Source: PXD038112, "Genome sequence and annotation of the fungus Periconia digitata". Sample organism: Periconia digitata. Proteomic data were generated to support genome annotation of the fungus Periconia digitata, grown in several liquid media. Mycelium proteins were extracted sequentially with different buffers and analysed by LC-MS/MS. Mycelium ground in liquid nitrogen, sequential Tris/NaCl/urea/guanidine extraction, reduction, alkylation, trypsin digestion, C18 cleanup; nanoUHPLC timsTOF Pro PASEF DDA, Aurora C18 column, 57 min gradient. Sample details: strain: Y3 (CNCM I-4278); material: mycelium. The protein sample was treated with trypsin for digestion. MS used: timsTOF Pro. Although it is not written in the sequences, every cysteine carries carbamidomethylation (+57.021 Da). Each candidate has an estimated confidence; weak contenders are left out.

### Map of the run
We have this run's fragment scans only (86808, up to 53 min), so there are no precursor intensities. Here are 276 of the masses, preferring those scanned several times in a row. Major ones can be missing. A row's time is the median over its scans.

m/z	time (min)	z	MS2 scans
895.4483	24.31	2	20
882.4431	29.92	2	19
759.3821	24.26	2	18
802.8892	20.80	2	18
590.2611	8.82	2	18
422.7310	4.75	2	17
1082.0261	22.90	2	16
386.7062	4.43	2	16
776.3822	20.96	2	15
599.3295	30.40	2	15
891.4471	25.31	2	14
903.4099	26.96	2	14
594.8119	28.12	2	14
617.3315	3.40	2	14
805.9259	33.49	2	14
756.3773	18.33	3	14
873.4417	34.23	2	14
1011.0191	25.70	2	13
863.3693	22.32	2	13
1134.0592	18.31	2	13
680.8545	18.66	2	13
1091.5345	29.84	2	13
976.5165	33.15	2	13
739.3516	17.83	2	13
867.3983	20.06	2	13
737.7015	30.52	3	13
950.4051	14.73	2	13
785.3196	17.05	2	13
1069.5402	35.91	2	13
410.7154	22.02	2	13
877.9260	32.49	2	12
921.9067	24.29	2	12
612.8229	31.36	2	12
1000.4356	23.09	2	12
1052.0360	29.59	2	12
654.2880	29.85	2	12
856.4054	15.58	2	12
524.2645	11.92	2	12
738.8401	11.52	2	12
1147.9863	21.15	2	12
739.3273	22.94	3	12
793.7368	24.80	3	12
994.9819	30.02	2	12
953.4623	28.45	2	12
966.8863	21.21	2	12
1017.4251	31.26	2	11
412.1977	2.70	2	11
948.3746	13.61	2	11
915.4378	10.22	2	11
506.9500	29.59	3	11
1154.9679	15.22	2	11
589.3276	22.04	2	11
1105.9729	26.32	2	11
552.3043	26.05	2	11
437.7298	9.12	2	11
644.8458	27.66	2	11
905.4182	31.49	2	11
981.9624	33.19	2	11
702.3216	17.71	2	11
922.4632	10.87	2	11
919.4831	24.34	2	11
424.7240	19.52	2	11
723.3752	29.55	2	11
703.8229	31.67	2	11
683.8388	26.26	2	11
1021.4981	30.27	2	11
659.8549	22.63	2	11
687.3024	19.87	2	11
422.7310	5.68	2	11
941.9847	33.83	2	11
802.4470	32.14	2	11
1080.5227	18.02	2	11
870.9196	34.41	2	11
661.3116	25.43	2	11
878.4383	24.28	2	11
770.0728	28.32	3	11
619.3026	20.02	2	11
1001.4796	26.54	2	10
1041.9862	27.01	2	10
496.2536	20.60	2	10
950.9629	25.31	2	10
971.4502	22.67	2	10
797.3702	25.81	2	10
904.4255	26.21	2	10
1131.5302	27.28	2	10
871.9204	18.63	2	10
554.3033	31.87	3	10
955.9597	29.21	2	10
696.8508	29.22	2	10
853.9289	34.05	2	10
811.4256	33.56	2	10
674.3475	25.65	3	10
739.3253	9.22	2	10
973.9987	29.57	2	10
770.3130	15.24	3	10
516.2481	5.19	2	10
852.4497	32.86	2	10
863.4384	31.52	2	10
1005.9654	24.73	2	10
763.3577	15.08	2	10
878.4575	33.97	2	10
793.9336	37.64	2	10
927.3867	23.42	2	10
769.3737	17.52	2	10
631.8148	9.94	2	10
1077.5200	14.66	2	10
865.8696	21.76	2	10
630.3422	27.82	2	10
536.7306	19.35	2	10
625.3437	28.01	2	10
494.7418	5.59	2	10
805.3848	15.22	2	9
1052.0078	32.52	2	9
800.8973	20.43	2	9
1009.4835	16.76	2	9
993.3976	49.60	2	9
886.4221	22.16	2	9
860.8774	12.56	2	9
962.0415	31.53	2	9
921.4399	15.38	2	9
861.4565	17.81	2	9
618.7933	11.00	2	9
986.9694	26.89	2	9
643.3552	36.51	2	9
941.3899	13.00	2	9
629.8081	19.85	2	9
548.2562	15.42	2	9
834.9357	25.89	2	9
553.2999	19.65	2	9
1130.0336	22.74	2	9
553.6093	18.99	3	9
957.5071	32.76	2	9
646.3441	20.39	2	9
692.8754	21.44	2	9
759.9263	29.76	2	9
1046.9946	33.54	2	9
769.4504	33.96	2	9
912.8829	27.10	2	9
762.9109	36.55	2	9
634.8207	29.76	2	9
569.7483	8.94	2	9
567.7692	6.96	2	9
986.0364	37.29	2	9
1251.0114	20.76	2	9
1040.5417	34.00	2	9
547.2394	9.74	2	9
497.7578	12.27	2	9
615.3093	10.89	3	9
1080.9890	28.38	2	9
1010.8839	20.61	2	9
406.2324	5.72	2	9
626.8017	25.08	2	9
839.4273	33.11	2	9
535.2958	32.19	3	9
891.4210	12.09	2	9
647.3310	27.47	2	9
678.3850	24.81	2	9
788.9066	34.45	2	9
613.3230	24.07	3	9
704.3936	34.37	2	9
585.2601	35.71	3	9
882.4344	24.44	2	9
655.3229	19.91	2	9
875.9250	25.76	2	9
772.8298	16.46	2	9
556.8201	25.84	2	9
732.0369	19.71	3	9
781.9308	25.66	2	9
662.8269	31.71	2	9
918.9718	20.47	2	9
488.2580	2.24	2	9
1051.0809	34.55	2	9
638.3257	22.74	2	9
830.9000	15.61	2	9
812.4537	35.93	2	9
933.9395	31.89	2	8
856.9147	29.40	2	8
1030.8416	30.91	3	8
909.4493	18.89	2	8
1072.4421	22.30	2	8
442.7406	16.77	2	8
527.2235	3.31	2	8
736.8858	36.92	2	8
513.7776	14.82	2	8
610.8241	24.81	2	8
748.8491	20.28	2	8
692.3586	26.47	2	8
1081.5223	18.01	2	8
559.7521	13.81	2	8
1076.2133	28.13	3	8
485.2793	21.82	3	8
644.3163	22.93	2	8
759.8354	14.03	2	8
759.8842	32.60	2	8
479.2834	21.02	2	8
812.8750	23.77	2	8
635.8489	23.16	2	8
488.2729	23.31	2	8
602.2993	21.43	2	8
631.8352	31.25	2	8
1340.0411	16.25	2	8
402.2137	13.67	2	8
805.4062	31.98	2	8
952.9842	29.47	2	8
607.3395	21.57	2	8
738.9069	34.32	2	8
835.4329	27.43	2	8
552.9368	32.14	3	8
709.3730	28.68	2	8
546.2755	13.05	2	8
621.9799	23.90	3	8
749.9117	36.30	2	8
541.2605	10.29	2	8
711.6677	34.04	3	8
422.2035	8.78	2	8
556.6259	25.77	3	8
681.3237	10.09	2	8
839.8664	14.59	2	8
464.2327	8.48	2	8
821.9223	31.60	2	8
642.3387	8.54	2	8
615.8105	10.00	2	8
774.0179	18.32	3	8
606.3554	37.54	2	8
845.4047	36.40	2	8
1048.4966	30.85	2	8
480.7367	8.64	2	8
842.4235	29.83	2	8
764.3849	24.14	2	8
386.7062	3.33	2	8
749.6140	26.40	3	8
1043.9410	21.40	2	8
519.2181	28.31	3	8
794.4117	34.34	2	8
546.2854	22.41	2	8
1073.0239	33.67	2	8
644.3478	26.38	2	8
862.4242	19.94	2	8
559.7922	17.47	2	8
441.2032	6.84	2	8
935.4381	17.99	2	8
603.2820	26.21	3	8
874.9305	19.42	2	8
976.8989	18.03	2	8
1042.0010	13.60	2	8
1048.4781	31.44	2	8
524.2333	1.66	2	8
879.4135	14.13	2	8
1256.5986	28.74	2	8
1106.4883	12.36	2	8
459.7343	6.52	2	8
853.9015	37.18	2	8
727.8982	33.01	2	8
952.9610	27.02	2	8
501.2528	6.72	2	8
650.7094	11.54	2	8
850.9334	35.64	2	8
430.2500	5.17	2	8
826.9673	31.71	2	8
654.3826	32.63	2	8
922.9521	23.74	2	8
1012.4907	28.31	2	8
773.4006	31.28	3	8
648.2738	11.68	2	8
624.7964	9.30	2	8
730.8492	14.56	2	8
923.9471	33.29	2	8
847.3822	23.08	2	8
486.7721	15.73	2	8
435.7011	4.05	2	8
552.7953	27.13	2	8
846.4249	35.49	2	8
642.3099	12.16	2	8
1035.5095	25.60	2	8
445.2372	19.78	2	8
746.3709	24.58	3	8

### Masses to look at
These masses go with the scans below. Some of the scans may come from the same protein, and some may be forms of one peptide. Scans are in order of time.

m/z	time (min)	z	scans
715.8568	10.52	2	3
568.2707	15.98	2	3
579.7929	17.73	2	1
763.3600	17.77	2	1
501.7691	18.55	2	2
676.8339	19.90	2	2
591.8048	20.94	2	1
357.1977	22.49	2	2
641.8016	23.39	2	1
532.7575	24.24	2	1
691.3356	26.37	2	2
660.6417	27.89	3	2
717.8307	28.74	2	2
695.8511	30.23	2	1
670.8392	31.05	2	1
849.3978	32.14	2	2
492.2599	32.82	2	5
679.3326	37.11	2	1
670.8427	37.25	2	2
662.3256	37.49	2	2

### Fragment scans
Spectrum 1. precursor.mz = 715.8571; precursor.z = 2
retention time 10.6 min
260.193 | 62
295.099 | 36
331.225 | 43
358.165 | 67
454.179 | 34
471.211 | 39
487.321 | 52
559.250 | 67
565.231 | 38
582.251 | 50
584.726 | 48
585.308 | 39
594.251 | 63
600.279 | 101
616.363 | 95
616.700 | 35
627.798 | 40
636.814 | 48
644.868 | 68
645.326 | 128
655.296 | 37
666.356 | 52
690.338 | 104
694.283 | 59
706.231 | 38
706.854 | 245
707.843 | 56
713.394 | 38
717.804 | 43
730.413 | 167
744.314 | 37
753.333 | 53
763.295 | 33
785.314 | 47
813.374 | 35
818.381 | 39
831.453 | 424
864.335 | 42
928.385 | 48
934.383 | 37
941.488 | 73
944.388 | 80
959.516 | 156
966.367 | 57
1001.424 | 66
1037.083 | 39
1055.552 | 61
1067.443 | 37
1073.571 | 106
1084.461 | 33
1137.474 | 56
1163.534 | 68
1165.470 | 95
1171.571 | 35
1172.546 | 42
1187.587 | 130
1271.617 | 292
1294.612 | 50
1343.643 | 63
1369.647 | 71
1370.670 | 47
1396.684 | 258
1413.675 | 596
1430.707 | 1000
Suggested sequence: AATNNQTNEGVAIK
How sure: very strong
Source protein: mitogen-activated protein kinase (PDIGIT_LOCUS15601, A0A9W4XS95)
Assigned peaks: 260.19 -> y2 | 358.17 -> b4 | 487.32 -> y5 | 582.25 -> b6-H2O | 585.31 -> y11-H2O++ | 600.28 -> b6 | 616.36 -> y6 | 706.85 -> parent-H2O++ | 713.39 -> y7-NH3 | 730.41 -> y7 | 831.45 -> y8 | 941.49 -> y9-H2O | 944.39 -> b9 | 959.52 -> y9 | 1001.42 -> b10 | 1055.55 -> y10-H2O | 1073.57 -> y10 | 1187.59 -> y11 | 1271.62 -> y12-NH3 | 1430.71 -> parent

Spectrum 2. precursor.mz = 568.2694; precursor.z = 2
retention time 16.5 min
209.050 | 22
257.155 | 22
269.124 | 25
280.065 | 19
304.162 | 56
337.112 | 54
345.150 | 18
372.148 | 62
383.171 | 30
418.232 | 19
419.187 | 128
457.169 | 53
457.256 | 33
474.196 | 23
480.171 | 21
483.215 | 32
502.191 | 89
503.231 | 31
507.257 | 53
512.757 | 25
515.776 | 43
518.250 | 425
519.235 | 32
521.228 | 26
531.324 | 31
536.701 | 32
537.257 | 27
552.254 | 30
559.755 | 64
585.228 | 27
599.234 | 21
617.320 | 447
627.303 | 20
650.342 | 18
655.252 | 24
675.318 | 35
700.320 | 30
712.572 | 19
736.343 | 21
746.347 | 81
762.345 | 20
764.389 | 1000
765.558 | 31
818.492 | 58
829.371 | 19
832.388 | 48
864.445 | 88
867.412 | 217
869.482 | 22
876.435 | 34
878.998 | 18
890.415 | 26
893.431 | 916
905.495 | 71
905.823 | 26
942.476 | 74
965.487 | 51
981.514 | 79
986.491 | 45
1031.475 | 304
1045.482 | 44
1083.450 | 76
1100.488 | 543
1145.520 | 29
Suggested sequence: NQEFVVDER
How sure: very strong
Source protein: mitogen-activated protein kinase (PDIGIT_LOCUS15601, A0A9W4XS95)
Assigned peaks: 304.16 -> y2 | 372.15 -> b3 | 419.19 -> y3 | 502.19 -> b4-NH3 | 518.25 -> y4 | 559.76 -> parent-NH3++ | 617.32 -> y5 | 700.32 -> b6-NH3 | 764.39 -> y6 | 832.39 -> b7 | 893.43 -> y7

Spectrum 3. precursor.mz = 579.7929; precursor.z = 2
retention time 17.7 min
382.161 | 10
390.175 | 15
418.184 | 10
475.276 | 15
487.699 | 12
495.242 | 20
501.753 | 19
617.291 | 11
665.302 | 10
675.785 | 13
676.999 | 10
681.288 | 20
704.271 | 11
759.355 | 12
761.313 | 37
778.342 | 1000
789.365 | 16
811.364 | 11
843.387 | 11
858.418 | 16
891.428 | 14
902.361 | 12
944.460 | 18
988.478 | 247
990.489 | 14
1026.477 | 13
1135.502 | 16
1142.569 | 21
Suggested sequence: AVPIPNNYDR
How sure: moderate
Source protein: mitogen-activated protein kinase (PDIGIT_LOCUS15601, A0A9W4XS95), if the peptide is right
Assigned peaks: 681.29 -> y5 | 761.31 -> y6-NH3 | 778.34 -> y6 | 891.43 -> y7 | 988.48 -> y8

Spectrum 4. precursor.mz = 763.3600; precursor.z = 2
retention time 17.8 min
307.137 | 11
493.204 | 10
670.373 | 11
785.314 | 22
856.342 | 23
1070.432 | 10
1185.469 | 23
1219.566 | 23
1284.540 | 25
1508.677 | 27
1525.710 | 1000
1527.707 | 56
Suggested sequence: no peptide assigned

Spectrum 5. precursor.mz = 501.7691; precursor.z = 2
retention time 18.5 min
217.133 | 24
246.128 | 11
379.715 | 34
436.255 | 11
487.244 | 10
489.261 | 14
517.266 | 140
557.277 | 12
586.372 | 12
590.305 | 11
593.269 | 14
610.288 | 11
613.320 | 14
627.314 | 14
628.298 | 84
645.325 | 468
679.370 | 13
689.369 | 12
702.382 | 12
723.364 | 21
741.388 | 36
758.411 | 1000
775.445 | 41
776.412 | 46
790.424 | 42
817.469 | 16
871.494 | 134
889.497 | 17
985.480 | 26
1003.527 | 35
Suggested sequence: MILQEVNR
How sure: very strong
Source protein: mitogen-activated protein kinase (PDIGIT_LOCUS15601, A0A9W4XS95)
Assigned peaks: 217.13 -> a2 | 379.72 -> y6++ | 436.26 -> y7++ | 517.27 -> y4 | 627.31 -> y5-H2O | 628.30 -> y5-NH3 | 645.33 -> y5 | 741.39 -> y6-NH3 | 758.41 -> y6 | 871.49 -> y7

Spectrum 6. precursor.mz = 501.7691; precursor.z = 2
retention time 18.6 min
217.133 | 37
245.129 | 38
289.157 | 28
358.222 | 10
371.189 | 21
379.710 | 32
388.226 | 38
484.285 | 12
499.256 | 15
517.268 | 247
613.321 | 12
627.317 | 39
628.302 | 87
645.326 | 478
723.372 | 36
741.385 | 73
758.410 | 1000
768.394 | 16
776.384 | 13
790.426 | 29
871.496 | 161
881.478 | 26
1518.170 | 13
The same precursor as scan 5 and at about the same time. Recurring here: scan 5's y4, y5, y6, y6++ and y7.
Suggested sequence: MILQEVNR
How sure: very strong
Source protein: mitogen-activated protein kinase (PDIGIT_LOCUS15601, A0A9W4XS95)
Assigned peaks: 217.13 -> a2 | 245.13 -> b2 | 289.16 -> y2 | 371.19 -> y6-NH3++ | 379.71 -> y6++ | 388.23 -> y3 | 499.26 -> y4-H2O | 517.27 -> y4 | 627.32 -> y5-H2O | 628.30 -> y5-NH3 | 645.33 -> y5 | 741.39 -> y6-NH3 | 758.41 -> y6 | 871.50 -> y7

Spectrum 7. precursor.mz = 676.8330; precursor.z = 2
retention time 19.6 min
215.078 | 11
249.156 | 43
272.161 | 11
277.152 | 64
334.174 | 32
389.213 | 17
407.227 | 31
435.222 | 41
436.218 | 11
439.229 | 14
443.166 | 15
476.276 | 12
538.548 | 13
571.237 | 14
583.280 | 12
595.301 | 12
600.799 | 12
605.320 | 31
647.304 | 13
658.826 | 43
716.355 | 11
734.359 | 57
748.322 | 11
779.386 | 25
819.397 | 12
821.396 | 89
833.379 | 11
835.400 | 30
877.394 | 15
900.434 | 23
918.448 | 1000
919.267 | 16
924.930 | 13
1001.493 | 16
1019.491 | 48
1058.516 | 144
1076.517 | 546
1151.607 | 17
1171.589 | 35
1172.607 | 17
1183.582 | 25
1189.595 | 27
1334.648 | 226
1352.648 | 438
Suggested sequence: YLGTPSEETLSR
How sure: very strong
Source protein: mitogen-activated protein kinase (PDIGIT_LOCUS15601, A0A9W4XS95)
Assigned peaks: 249.16 -> a2 | 277.15 -> b2 | 334.17 -> b3 | 407.23 -> a4 | 435.22 -> b4 | 476.28 -> y4 | 595.30 -> y11++ | 605.32 -> y5 | 716.36 -> y6-H2O | 734.36 -> y6 | 821.40 -> y7 | 877.39 -> b8 | 900.43 -> y8-H2O | 918.45 -> y8 | 1001.49 -> y9-H2O | 1019.49 -> y9 | 1058.52 -> y10-H2O | 1076.52 -> y10 | 1171.59 -> y11-H2O | 1189.60 -> y11

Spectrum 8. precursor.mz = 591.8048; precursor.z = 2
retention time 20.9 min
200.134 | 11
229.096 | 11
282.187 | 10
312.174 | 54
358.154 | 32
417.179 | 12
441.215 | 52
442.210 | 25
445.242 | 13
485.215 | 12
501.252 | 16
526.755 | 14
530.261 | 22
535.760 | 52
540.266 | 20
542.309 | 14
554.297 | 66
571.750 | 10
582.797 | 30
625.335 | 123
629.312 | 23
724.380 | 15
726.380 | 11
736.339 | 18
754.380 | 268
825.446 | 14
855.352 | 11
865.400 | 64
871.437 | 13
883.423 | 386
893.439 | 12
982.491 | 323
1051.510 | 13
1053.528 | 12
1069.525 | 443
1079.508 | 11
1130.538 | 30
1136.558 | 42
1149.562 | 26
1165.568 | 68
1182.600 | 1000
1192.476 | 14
Suggested sequence: ISVEEALEHR
How sure: very strong
Source protein: mitogen-activated protein kinase (PDIGIT_LOCUS15601, A0A9W4XS95)
Assigned peaks: 312.17 -> y2 | 441.22 -> y3 | 442.21 -> y7++ | 526.76 -> y9-NH3++ | 540.27 -> b5-H2O | 554.30 -> y4 | 582.80 -> parent-H2O++ | 625.34 -> y5 | 629.31 -> b6 | 724.38 -> b7-H2O | 754.38 -> y6 | 865.40 -> y7-H2O | 871.44 -> b8 | 883.42 -> y7 | 982.49 -> y8 | 1051.51 -> y9-H2O | 1069.53 -> y9 | 1182.60 -> parent

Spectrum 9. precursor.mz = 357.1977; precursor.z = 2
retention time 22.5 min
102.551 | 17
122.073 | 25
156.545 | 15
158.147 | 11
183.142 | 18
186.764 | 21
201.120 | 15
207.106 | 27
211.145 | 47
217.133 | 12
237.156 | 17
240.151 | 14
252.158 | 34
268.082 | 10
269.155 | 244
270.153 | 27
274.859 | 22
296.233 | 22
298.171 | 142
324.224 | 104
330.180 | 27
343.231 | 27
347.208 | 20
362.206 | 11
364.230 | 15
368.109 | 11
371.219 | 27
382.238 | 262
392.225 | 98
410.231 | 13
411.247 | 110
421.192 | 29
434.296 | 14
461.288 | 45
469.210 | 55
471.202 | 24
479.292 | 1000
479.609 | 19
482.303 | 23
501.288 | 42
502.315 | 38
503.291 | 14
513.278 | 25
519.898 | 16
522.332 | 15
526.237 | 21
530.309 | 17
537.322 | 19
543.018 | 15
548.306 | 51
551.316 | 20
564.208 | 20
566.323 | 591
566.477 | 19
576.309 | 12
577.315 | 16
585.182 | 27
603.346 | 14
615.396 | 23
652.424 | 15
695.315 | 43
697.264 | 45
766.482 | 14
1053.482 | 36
Suggested sequence: not identified

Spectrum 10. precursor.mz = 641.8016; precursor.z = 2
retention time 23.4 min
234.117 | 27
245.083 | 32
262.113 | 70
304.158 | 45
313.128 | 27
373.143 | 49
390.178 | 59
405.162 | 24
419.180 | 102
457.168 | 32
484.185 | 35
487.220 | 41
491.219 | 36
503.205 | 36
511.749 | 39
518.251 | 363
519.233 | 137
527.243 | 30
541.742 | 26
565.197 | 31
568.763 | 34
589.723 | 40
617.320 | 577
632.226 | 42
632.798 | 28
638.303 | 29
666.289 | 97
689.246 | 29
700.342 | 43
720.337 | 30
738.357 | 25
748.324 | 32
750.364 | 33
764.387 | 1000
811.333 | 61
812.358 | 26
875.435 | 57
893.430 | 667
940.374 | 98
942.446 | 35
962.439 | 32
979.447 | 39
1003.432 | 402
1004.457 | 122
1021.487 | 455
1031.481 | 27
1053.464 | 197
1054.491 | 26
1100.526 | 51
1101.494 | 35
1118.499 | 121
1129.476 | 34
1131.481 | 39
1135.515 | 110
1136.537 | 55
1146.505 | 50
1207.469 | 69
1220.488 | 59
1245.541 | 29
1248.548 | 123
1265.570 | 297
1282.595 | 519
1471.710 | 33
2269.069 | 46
Against scan 2, the neutral mass is about 147.06 Da heavier. Recurring here: that scan's y2, y3, y4, y5, y6 and y7. Moved by the same mass: that scan's b7 to 979.45 (b8 here).
Suggested sequence: FNQEFVVDER
How sure: very strong
Source protein: mitogen-activated protein kinase (PDIGIT_LOCUS15601, A0A9W4XS95)
Assigned peaks: 262.11 -> b2 | 304.16 -> y2 | 373.14 -> b3-NH3 | 390.18 -> b3 | 419.18 -> y3 | 518.25 -> y4 | 617.32 -> y5 | 632.80 -> parent-H2O++ | 666.29 -> b5 | 748.32 -> b6-NH3 | 764.39 -> y6 | 893.43 -> y7 | 979.45 -> b8 | 1004.46 -> y8-NH3 | 1021.49 -> y8 | 1118.50 -> y9-NH3 | 1135.52 -> y9 | 1282.60 -> parent

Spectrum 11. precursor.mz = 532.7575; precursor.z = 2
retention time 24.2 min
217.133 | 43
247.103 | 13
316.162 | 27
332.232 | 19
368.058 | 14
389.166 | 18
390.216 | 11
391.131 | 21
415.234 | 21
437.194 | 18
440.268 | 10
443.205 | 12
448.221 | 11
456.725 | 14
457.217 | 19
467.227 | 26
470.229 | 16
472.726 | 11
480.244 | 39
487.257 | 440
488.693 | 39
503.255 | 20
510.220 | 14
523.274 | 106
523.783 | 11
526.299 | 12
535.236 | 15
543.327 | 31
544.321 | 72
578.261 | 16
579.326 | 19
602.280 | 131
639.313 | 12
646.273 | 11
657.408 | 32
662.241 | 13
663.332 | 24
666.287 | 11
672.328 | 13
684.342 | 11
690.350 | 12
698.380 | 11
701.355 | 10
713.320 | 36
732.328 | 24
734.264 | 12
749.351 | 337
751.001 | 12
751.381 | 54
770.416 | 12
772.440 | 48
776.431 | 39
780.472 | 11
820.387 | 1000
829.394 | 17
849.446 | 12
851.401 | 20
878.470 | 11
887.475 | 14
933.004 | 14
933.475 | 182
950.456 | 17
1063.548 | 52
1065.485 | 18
Suggested sequence: MLAFDPSQR
How sure: very strong
Source protein: mitogen-activated protein kinase (PDIGIT_LOCUS15601, A0A9W4XS95)
Assigned peaks: 217.13 -> a2 | 316.16 -> b3 | 470.23 -> y4-NH3 | 487.26 -> y4 | 578.26 -> b5 | 602.28 -> y5 | 732.33 -> y6-NH3 | 749.35 -> y6 | 820.39 -> y7 | 933.48 -> y8

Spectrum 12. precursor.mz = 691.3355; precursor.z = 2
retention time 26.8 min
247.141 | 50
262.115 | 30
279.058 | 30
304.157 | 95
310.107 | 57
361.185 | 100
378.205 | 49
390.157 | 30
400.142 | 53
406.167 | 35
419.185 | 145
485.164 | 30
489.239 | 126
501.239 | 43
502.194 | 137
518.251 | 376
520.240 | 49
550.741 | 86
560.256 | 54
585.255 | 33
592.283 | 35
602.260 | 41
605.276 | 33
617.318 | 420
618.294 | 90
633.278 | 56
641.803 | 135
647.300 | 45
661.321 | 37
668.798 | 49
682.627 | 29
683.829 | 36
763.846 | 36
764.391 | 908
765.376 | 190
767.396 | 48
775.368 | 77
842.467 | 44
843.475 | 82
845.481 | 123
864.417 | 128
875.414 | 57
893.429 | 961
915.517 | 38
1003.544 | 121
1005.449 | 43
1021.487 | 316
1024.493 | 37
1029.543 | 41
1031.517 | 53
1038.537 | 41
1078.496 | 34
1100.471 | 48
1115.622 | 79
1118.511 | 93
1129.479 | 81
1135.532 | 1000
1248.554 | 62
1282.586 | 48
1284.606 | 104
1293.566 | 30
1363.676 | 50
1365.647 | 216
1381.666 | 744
Relative to scan 10, this peptide measures about 99.07 Da heavier. Recurring here: that scan's y2, y3, y4, y5, y6, y7, y8 and y9. Moved by the same mass: scan 10's b2 to 361.19 (b3 here), b3 to 489.24 (b4 here), b8 to 1078.50 (b9 here).
Suggested sequence: VFNQEFVVDER
How sure: very strong
Source protein: mitogen-activated protein kinase (PDIGIT_LOCUS15601, A0A9W4XS95)
Assigned peaks: 247.14 -> b2 | 262.12 -> int(FN) | 304.16 -> y2 | 361.19 -> b3 | 419.19 -> y3 | 489.24 -> b4 | 518.25 -> y4 | 617.32 -> y5 | 618.29 -> b5 | 633.28 -> y10-NH3++ | 641.80 -> y10++ | 764.39 -> y6 | 864.42 -> b7 | 875.41 -> y7-H2O | 893.43 -> y7 | 1021.49 -> y8 | 1078.50 -> b9 | 1118.51 -> y9-NH3 | 1135.53 -> y9 | 1282.59 -> y10 | 1381.67 -> parent

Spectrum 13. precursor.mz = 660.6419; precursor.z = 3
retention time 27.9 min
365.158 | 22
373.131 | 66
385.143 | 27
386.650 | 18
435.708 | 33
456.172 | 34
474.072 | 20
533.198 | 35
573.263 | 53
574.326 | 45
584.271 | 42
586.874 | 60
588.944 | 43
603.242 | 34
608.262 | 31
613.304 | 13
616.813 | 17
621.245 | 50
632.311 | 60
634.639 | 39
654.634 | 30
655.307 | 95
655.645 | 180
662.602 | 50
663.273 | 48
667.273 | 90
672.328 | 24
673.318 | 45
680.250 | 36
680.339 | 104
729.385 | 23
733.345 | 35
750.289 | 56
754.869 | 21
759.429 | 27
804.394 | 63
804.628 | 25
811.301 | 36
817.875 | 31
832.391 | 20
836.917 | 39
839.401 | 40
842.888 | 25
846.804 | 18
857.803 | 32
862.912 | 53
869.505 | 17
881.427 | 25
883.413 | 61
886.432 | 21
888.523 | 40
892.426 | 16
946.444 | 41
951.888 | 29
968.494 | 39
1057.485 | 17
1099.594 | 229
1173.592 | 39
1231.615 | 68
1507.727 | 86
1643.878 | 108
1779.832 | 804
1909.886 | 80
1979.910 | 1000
Suggested sequence: AEGDTFEMPDSVKPTLDK
How sure: strong
Source protein: 1-phosphatidylinositol 4-kinase (PDIGIT_LOCUS15067, A0A9W4UW87)
Assigned peaks: 373.13 -> b4 | 456.17 -> b5-H2O | 603.24 -> b6-H2O | 621.25 -> b6 | 654.63 -> parent-H2O+++ | 680.34 -> y12++ | 750.29 -> b7 | 804.39 -> y14++ | 869.51 -> y8-H2O | 1099.59 -> y10 | 1779.83 -> y16 | 1979.91 -> parent

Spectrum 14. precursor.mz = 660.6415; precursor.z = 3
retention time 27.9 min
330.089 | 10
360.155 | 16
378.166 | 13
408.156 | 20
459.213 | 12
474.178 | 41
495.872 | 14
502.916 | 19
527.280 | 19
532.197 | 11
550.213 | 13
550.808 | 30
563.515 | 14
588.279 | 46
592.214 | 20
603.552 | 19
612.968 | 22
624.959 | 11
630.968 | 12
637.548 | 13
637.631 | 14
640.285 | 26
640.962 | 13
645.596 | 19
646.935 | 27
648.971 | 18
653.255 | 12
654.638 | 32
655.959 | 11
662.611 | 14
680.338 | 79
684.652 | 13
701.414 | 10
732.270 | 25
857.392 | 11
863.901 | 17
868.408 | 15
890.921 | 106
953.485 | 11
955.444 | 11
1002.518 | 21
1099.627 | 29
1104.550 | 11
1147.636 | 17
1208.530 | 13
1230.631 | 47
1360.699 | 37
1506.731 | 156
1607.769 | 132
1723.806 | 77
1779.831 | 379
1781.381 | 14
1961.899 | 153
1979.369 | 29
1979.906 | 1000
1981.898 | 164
Suggested sequence: AEGDTFEMPDSVKPTLDK
How sure: strong
Source protein: 1-phosphatidylinositol 4-kinase (PDIGIT_LOCUS15067, A0A9W4UW87)
Assigned peaks: 408.16 -> int(FEM) | 474.18 -> b5 | 527.28 -> int(PDSVK) | 654.64 -> parent-H2O+++ | 680.34 -> y12++ | 701.41 -> y6 | 732.27 -> b7-H2O | 1230.63 -> y11 | 1506.73 -> y13 | 1607.77 -> y14 | 1779.83 -> y16 | 1979.91 -> parent

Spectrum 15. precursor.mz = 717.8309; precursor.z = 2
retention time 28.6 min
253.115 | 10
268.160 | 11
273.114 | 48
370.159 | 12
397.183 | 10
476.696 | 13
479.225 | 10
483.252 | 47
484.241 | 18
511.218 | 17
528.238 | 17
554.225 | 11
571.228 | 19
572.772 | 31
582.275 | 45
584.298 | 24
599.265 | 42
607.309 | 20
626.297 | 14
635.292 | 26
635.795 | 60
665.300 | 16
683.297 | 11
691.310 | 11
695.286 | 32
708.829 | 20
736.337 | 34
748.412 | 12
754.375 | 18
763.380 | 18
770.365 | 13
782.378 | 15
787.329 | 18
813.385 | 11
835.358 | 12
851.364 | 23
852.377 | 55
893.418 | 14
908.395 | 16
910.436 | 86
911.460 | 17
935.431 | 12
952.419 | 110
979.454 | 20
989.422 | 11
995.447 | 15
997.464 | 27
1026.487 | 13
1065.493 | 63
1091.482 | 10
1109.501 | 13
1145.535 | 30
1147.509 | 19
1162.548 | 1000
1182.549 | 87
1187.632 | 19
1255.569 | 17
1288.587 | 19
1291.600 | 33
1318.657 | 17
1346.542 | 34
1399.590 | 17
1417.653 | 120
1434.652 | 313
Suggested sequence: SGQPLTDAHFQSF
How sure: very strong
Source protein: mitogen-activated protein kinase (PDIGIT_LOCUS15601, A0A9W4XS95)
Assigned peaks: 253.12 -> y2 | 273.11 -> b3 | 483.25 -> b5 | 511.22 -> y4-NH3 | 528.24 -> y4 | 572.77 -> y10-H2O++ | 584.30 -> b6 | 626.30 -> b12-H2O++ | 635.29 -> b12++ | 665.30 -> y5 | 708.83 -> parent-H2O++ | 736.34 -> y6 | 770.37 -> b8 | 851.36 -> y7 | 952.42 -> y8 | 1065.49 -> y9 | 1145.54 -> y10-NH3 | 1162.55 -> y10 | 1182.55 -> b11 | 1434.65 -> parent

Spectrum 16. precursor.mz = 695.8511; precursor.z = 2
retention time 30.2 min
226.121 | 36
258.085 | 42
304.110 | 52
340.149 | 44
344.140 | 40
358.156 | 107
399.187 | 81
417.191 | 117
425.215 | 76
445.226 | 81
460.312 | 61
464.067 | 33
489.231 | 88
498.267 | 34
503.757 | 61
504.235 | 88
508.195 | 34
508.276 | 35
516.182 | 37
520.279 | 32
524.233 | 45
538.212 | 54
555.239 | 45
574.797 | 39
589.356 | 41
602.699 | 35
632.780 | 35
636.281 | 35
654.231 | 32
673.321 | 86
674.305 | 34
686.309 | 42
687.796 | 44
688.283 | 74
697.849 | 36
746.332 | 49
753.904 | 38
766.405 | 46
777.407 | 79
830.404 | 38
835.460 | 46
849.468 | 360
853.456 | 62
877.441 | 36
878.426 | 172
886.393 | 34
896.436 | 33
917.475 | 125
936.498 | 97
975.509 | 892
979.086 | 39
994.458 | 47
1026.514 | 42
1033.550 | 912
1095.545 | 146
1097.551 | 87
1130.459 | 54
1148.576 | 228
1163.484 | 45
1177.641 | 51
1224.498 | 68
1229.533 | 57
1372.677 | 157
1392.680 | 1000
Suggested sequence: EIDPSPYEVLTK
How sure: very strong
Source protein: 1-phosphatidylinositol 4-kinase (PDIGIT_LOCUS15067, A0A9W4UW87)
Assigned peaks: 340.15 -> b3-H2O | 358.16 -> b3 | 460.31 -> y4 | 489.23 -> int(PYEV) | 508.28 -> y9-H2O++ | 524.23 -> b5-H2O | 574.80 -> y10++ | 589.36 -> y5 | 849.47 -> y7 | 936.50 -> y8 | 1033.55 -> y9 | 1148.58 -> y10

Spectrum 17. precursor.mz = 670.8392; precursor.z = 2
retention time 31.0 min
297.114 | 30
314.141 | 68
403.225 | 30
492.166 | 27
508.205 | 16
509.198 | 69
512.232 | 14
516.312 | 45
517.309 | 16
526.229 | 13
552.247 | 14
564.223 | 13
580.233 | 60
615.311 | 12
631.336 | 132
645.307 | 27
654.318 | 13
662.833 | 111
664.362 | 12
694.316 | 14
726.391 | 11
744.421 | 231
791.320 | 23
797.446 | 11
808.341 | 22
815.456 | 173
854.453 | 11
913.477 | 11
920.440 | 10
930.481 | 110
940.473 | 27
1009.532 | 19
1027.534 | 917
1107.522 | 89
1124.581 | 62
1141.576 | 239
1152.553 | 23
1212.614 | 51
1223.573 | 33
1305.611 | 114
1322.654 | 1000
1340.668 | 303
Suggested sequence: QANPDALDLLDR
How sure: very strong
Source protein: mitogen-activated protein kinase (PDIGIT_LOCUS15601, A0A9W4XS95)
Assigned peaks: 297.11 -> b3-NH3 | 314.14 -> b3 | 403.23 -> y3 | 509.20 -> b5-NH3 | 512.23 -> int(PDALD) | 516.31 -> y4 | 580.23 -> b6-NH3 | 631.34 -> y5 | 744.42 -> y6 | 797.45 -> y7-H2O | 808.34 -> b8-NH3 | 815.46 -> y7 | 920.44 -> b9-H2O | 930.48 -> y8 | 1009.53 -> y9-H2O | 1027.53 -> y9 | 1141.58 -> y10 | 1212.61 -> y11 | 1340.67 -> parent

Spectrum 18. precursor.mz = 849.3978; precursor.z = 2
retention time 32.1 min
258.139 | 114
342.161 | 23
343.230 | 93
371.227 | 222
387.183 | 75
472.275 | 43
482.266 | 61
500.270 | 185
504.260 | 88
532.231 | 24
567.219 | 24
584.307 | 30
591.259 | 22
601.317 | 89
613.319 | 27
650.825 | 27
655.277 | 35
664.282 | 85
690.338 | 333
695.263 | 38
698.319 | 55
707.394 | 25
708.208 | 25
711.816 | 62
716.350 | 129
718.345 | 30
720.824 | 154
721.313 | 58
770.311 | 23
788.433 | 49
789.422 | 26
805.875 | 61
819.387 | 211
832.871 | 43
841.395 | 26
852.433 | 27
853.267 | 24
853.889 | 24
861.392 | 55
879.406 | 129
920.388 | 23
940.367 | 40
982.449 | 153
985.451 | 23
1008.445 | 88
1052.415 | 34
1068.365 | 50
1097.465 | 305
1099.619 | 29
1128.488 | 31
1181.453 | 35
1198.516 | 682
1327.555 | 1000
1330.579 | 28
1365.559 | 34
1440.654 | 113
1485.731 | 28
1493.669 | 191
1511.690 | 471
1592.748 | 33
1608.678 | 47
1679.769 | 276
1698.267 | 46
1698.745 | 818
Suggested sequence: none found

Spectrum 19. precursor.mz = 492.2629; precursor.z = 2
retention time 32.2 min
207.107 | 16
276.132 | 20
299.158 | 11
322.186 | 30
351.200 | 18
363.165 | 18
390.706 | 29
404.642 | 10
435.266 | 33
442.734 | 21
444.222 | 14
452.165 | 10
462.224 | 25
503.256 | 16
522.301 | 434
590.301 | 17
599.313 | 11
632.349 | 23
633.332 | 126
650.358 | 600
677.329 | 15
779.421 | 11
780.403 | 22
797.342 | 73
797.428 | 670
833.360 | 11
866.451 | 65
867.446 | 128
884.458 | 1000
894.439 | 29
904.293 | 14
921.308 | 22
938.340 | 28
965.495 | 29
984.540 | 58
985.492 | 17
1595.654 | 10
Suggested sequence: VSFQSLFR
How sure: very strong
Source protein: mitogen-activated protein kinase (PDIGIT_LOCUS15601, A0A9W4XS95)
Assigned peaks: 276.13 -> int(FQ) | 322.19 -> y2 | 363.17 -> int(SFQ) | 390.71 -> y6-NH3++ | 435.27 -> y3 | 442.73 -> y7++ | 444.22 -> b4-H2O | 522.30 -> y4 | 632.35 -> y5-H2O | 633.33 -> y5-NH3 | 650.36 -> y5 | 779.42 -> y6-H2O | 780.40 -> y6-NH3 | 797.43 -> y6 | 866.45 -> y7-H2O | 884.46 -> y7

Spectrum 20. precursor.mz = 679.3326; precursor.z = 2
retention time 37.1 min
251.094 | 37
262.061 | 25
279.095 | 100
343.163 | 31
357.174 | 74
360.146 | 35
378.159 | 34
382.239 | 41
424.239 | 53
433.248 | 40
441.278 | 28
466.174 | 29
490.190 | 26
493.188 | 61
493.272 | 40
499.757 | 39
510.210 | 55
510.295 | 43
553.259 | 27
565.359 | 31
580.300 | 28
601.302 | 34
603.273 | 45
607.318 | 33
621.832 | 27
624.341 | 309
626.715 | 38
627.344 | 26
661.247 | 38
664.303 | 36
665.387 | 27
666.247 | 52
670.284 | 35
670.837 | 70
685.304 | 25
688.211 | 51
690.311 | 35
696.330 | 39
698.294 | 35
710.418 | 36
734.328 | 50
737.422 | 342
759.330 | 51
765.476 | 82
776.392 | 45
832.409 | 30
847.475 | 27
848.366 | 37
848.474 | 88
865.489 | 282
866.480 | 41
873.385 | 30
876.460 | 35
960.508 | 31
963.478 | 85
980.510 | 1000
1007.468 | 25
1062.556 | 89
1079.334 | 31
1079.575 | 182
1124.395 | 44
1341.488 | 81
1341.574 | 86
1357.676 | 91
Suggested sequence: DYVDQLNQILH
How sure: very strong
Source protein: mitogen-activated protein kinase (PDIGIT_LOCUS15601, A0A9W4XS95)
Assigned peaks: 279.10 -> b2 | 357.17 -> int(DQL) | 360.15 -> b3-H2O | 378.16 -> b3 | 382.24 -> y3 | 433.25 -> y7++ | 493.19 -> b4 | 493.27 -> y4-NH3 | 510.30 -> y4 | 607.32 -> y5-NH3 | 621.83 -> y10++ | 624.34 -> y5 | 670.84 -> parent-NH3++ | 734.33 -> b6 | 737.42 -> y6 | 848.37 -> b7 | 848.47 -> y7-NH3 | 865.49 -> y7 | 963.48 -> y8-NH3 | 980.51 -> y8 | 1062.56 -> y9-NH3 | 1079.58 -> y9

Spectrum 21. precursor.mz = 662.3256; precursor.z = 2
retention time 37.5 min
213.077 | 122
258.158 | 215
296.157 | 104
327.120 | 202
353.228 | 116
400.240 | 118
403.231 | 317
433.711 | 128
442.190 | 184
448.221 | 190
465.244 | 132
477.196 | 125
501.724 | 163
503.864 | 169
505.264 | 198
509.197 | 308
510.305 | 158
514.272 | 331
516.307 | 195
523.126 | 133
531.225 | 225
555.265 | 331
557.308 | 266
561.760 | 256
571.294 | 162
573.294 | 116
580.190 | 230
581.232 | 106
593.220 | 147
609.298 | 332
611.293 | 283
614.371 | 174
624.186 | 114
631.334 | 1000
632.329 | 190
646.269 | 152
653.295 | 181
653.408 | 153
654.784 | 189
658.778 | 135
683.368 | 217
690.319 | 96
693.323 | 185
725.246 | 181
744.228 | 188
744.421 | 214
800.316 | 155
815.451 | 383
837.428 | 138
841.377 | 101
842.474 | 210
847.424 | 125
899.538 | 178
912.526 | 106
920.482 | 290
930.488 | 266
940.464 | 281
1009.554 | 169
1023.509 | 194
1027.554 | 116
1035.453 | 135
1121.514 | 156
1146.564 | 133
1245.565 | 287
Relative to scan 17, the neutral mass is about 17.03 Da lighter. Recurring here: that scan's y3, y4, y5, y6, y7, y8 and y9.
Suggested sequence: (pyro)-QANPDALDLLDR
How sure: very strong
Source protein: mitogen-activated protein kinase (PDIGIT_LOCUS15601, A0A9W4XS95)
Assigned peaks: 403.23 -> y3 | 505.26 -> y9-H2O++ | 509.20 -> b5 | 514.27 -> y9++ | 516.31 -> y4 | 571.29 -> y10++ | 631.33 -> y5 | 693.32 -> b7 | 744.42 -> y6 | 815.45 -> y7 | 930.49 -> y8 | 1027.55 -> y9

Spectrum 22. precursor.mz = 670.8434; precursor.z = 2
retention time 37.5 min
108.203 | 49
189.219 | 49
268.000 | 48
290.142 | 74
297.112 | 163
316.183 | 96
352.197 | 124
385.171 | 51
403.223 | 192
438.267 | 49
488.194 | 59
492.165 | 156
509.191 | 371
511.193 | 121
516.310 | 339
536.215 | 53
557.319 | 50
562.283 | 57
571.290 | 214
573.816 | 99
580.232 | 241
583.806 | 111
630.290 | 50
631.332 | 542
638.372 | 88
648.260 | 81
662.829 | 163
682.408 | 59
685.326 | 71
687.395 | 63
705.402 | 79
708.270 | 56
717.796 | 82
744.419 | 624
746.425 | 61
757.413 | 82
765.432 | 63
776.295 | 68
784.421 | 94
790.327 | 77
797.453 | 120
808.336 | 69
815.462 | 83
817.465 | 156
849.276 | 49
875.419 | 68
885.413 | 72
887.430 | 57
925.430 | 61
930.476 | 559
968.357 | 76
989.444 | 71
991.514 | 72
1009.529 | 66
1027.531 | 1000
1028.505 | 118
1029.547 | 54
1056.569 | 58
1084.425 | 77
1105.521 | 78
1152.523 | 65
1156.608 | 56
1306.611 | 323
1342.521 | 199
The same precursor as scan 17, but 6 min later. Recurring here: that scan's y3, y4, y5, y6, y7, y8 and y9.
Suggested sequence: QANPDALDLLDR
How sure: very strong
Source protein: mitogen-activated protein kinase (PDIGIT_LOCUS15601, A0A9W4XS95)
Assigned peaks: 290.14 -> y2 | 297.11 -> b3-NH3 | 403.22 -> y3 | 509.19 -> b5-NH3 | 516.31 -> y4 | 562.28 -> y10-H2O++ | 571.29 -> y10++ | 580.23 -> b6-NH3 | 631.33 -> y5 | 744.42 -> y6 | 797.45 -> y7-H2O | 808.34 -> b8-NH3 | 815.46 -> y7 | 930.48 -> y8 | 1009.53 -> y9-H2O | 1027.53 -> y9

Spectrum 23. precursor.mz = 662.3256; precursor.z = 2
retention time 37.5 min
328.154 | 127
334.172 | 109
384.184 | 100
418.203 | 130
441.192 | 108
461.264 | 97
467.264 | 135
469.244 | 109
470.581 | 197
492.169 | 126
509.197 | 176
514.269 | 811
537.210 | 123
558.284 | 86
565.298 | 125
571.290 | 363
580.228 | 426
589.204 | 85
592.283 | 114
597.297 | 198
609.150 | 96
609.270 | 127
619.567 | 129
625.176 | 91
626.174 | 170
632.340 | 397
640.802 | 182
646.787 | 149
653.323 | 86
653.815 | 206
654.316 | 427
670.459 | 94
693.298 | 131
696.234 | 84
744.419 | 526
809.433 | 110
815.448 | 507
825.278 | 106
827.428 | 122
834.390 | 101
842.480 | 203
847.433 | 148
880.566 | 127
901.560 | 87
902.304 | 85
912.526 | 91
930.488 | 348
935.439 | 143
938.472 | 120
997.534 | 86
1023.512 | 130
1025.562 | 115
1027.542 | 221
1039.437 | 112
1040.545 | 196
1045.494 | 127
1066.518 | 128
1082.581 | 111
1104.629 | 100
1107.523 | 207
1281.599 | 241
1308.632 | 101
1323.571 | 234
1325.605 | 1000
The same precursor as scan 21 and at about the same time. Recurring here: that scan's b5, y6, y7, y8, y9, y9++ and y10++.
Suggested sequence: (pyro)-QANPDALDLLDR
How sure: strong
Source protein: mitogen-activated protein kinase (PDIGIT_LOCUS15601, A0A9W4XS95)
Assigned peaks: 492.17 -> b5-NH3 | 509.20 -> b5 | 514.27 -> y9++ | 571.29 -> y10++ | 580.23 -> b6 | 653.32 -> parent-H2O++ | 653.82 -> parent-NH3++ | 744.42 -> y6 | 815.45 -> y7 | 930.49 -> y8 | 1027.54 -> y9

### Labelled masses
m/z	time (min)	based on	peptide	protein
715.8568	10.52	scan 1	AATNNQTNEGVAIK	mitogen-activated protein kinase (A0A9W4XS95)
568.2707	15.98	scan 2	NQEFVVDER	mitogen-activated protein kinase (A0A9W4XS95)
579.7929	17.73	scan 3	AVPIPNNYDR (uncertain)	mitogen-activated protein kinase (A0A9W4XS95), if the peptide is right
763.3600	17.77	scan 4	unlabelled	-
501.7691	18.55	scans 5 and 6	MILQEVNR	mitogen-activated protein kinase (A0A9W4XS95)
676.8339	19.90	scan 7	YLGTPSEETLSR	mitogen-activated protein kinase (A0A9W4XS95)
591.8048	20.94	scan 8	ISVEEALEHR	mitogen-activated protein kinase (A0A9W4XS95)
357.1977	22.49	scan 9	unlabelled	-
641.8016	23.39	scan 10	FNQEFVVDER	mitogen-activated protein kinase (A0A9W4XS95)
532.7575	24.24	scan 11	MLAFDPSQR	mitogen-activated protein kinase (A0A9W4XS95)
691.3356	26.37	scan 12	VFNQEFVVDER	mitogen-activated protein kinase (A0A9W4XS95)
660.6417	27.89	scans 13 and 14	AEGDTFEMPDSVKPTLDK	1-phosphatidylinositol 4-kinase (A0A9W4UW87)
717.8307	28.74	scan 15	SGQPLTDAHFQSF	mitogen-activated protein kinase (A0A9W4XS95)
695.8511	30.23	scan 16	EIDPSPYEVLTK	1-phosphatidylinositol 4-kinase (A0A9W4UW87)
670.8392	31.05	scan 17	QANPDALDLLDR	mitogen-activated protein kinase (A0A9W4XS95)
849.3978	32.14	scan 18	unlabelled	-
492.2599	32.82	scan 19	VSFQSLFR	mitogen-activated protein kinase (A0A9W4XS95)
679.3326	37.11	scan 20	DYVDQLNQILH	mitogen-activated protein kinase (A0A9W4XS95)
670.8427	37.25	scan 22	QANPDALDLLDR	mitogen-activated protein kinase (A0A9W4XS95)
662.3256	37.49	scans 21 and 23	(pyro)-QANPDALDLLDR	mitogen-activated protein kinase (A0A9W4XS95)

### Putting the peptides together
- Scans 1, 2, 5, 6, 7, 8, 10, 11, 12, 15, 17, 19, 20, 21, 22 and 23: 12 peptides of mitogen-activated protein kinase (PDIGIT_LOCUS15601, A0A9W4XS95). These scans cover residues 30-40, 57-70, 156-168, 272-294, 313-351 and 385-392 of its 458 residues. Scan 3 may belong here too.
- Scans 13, 14 and 16: 2 peptides of 1-phosphatidylinositol 4-kinase (PDIGIT_LOCUS15067, A0A9W4UW87). These scans cover residues 106-117 and 1528-1545 of its 1934 residues.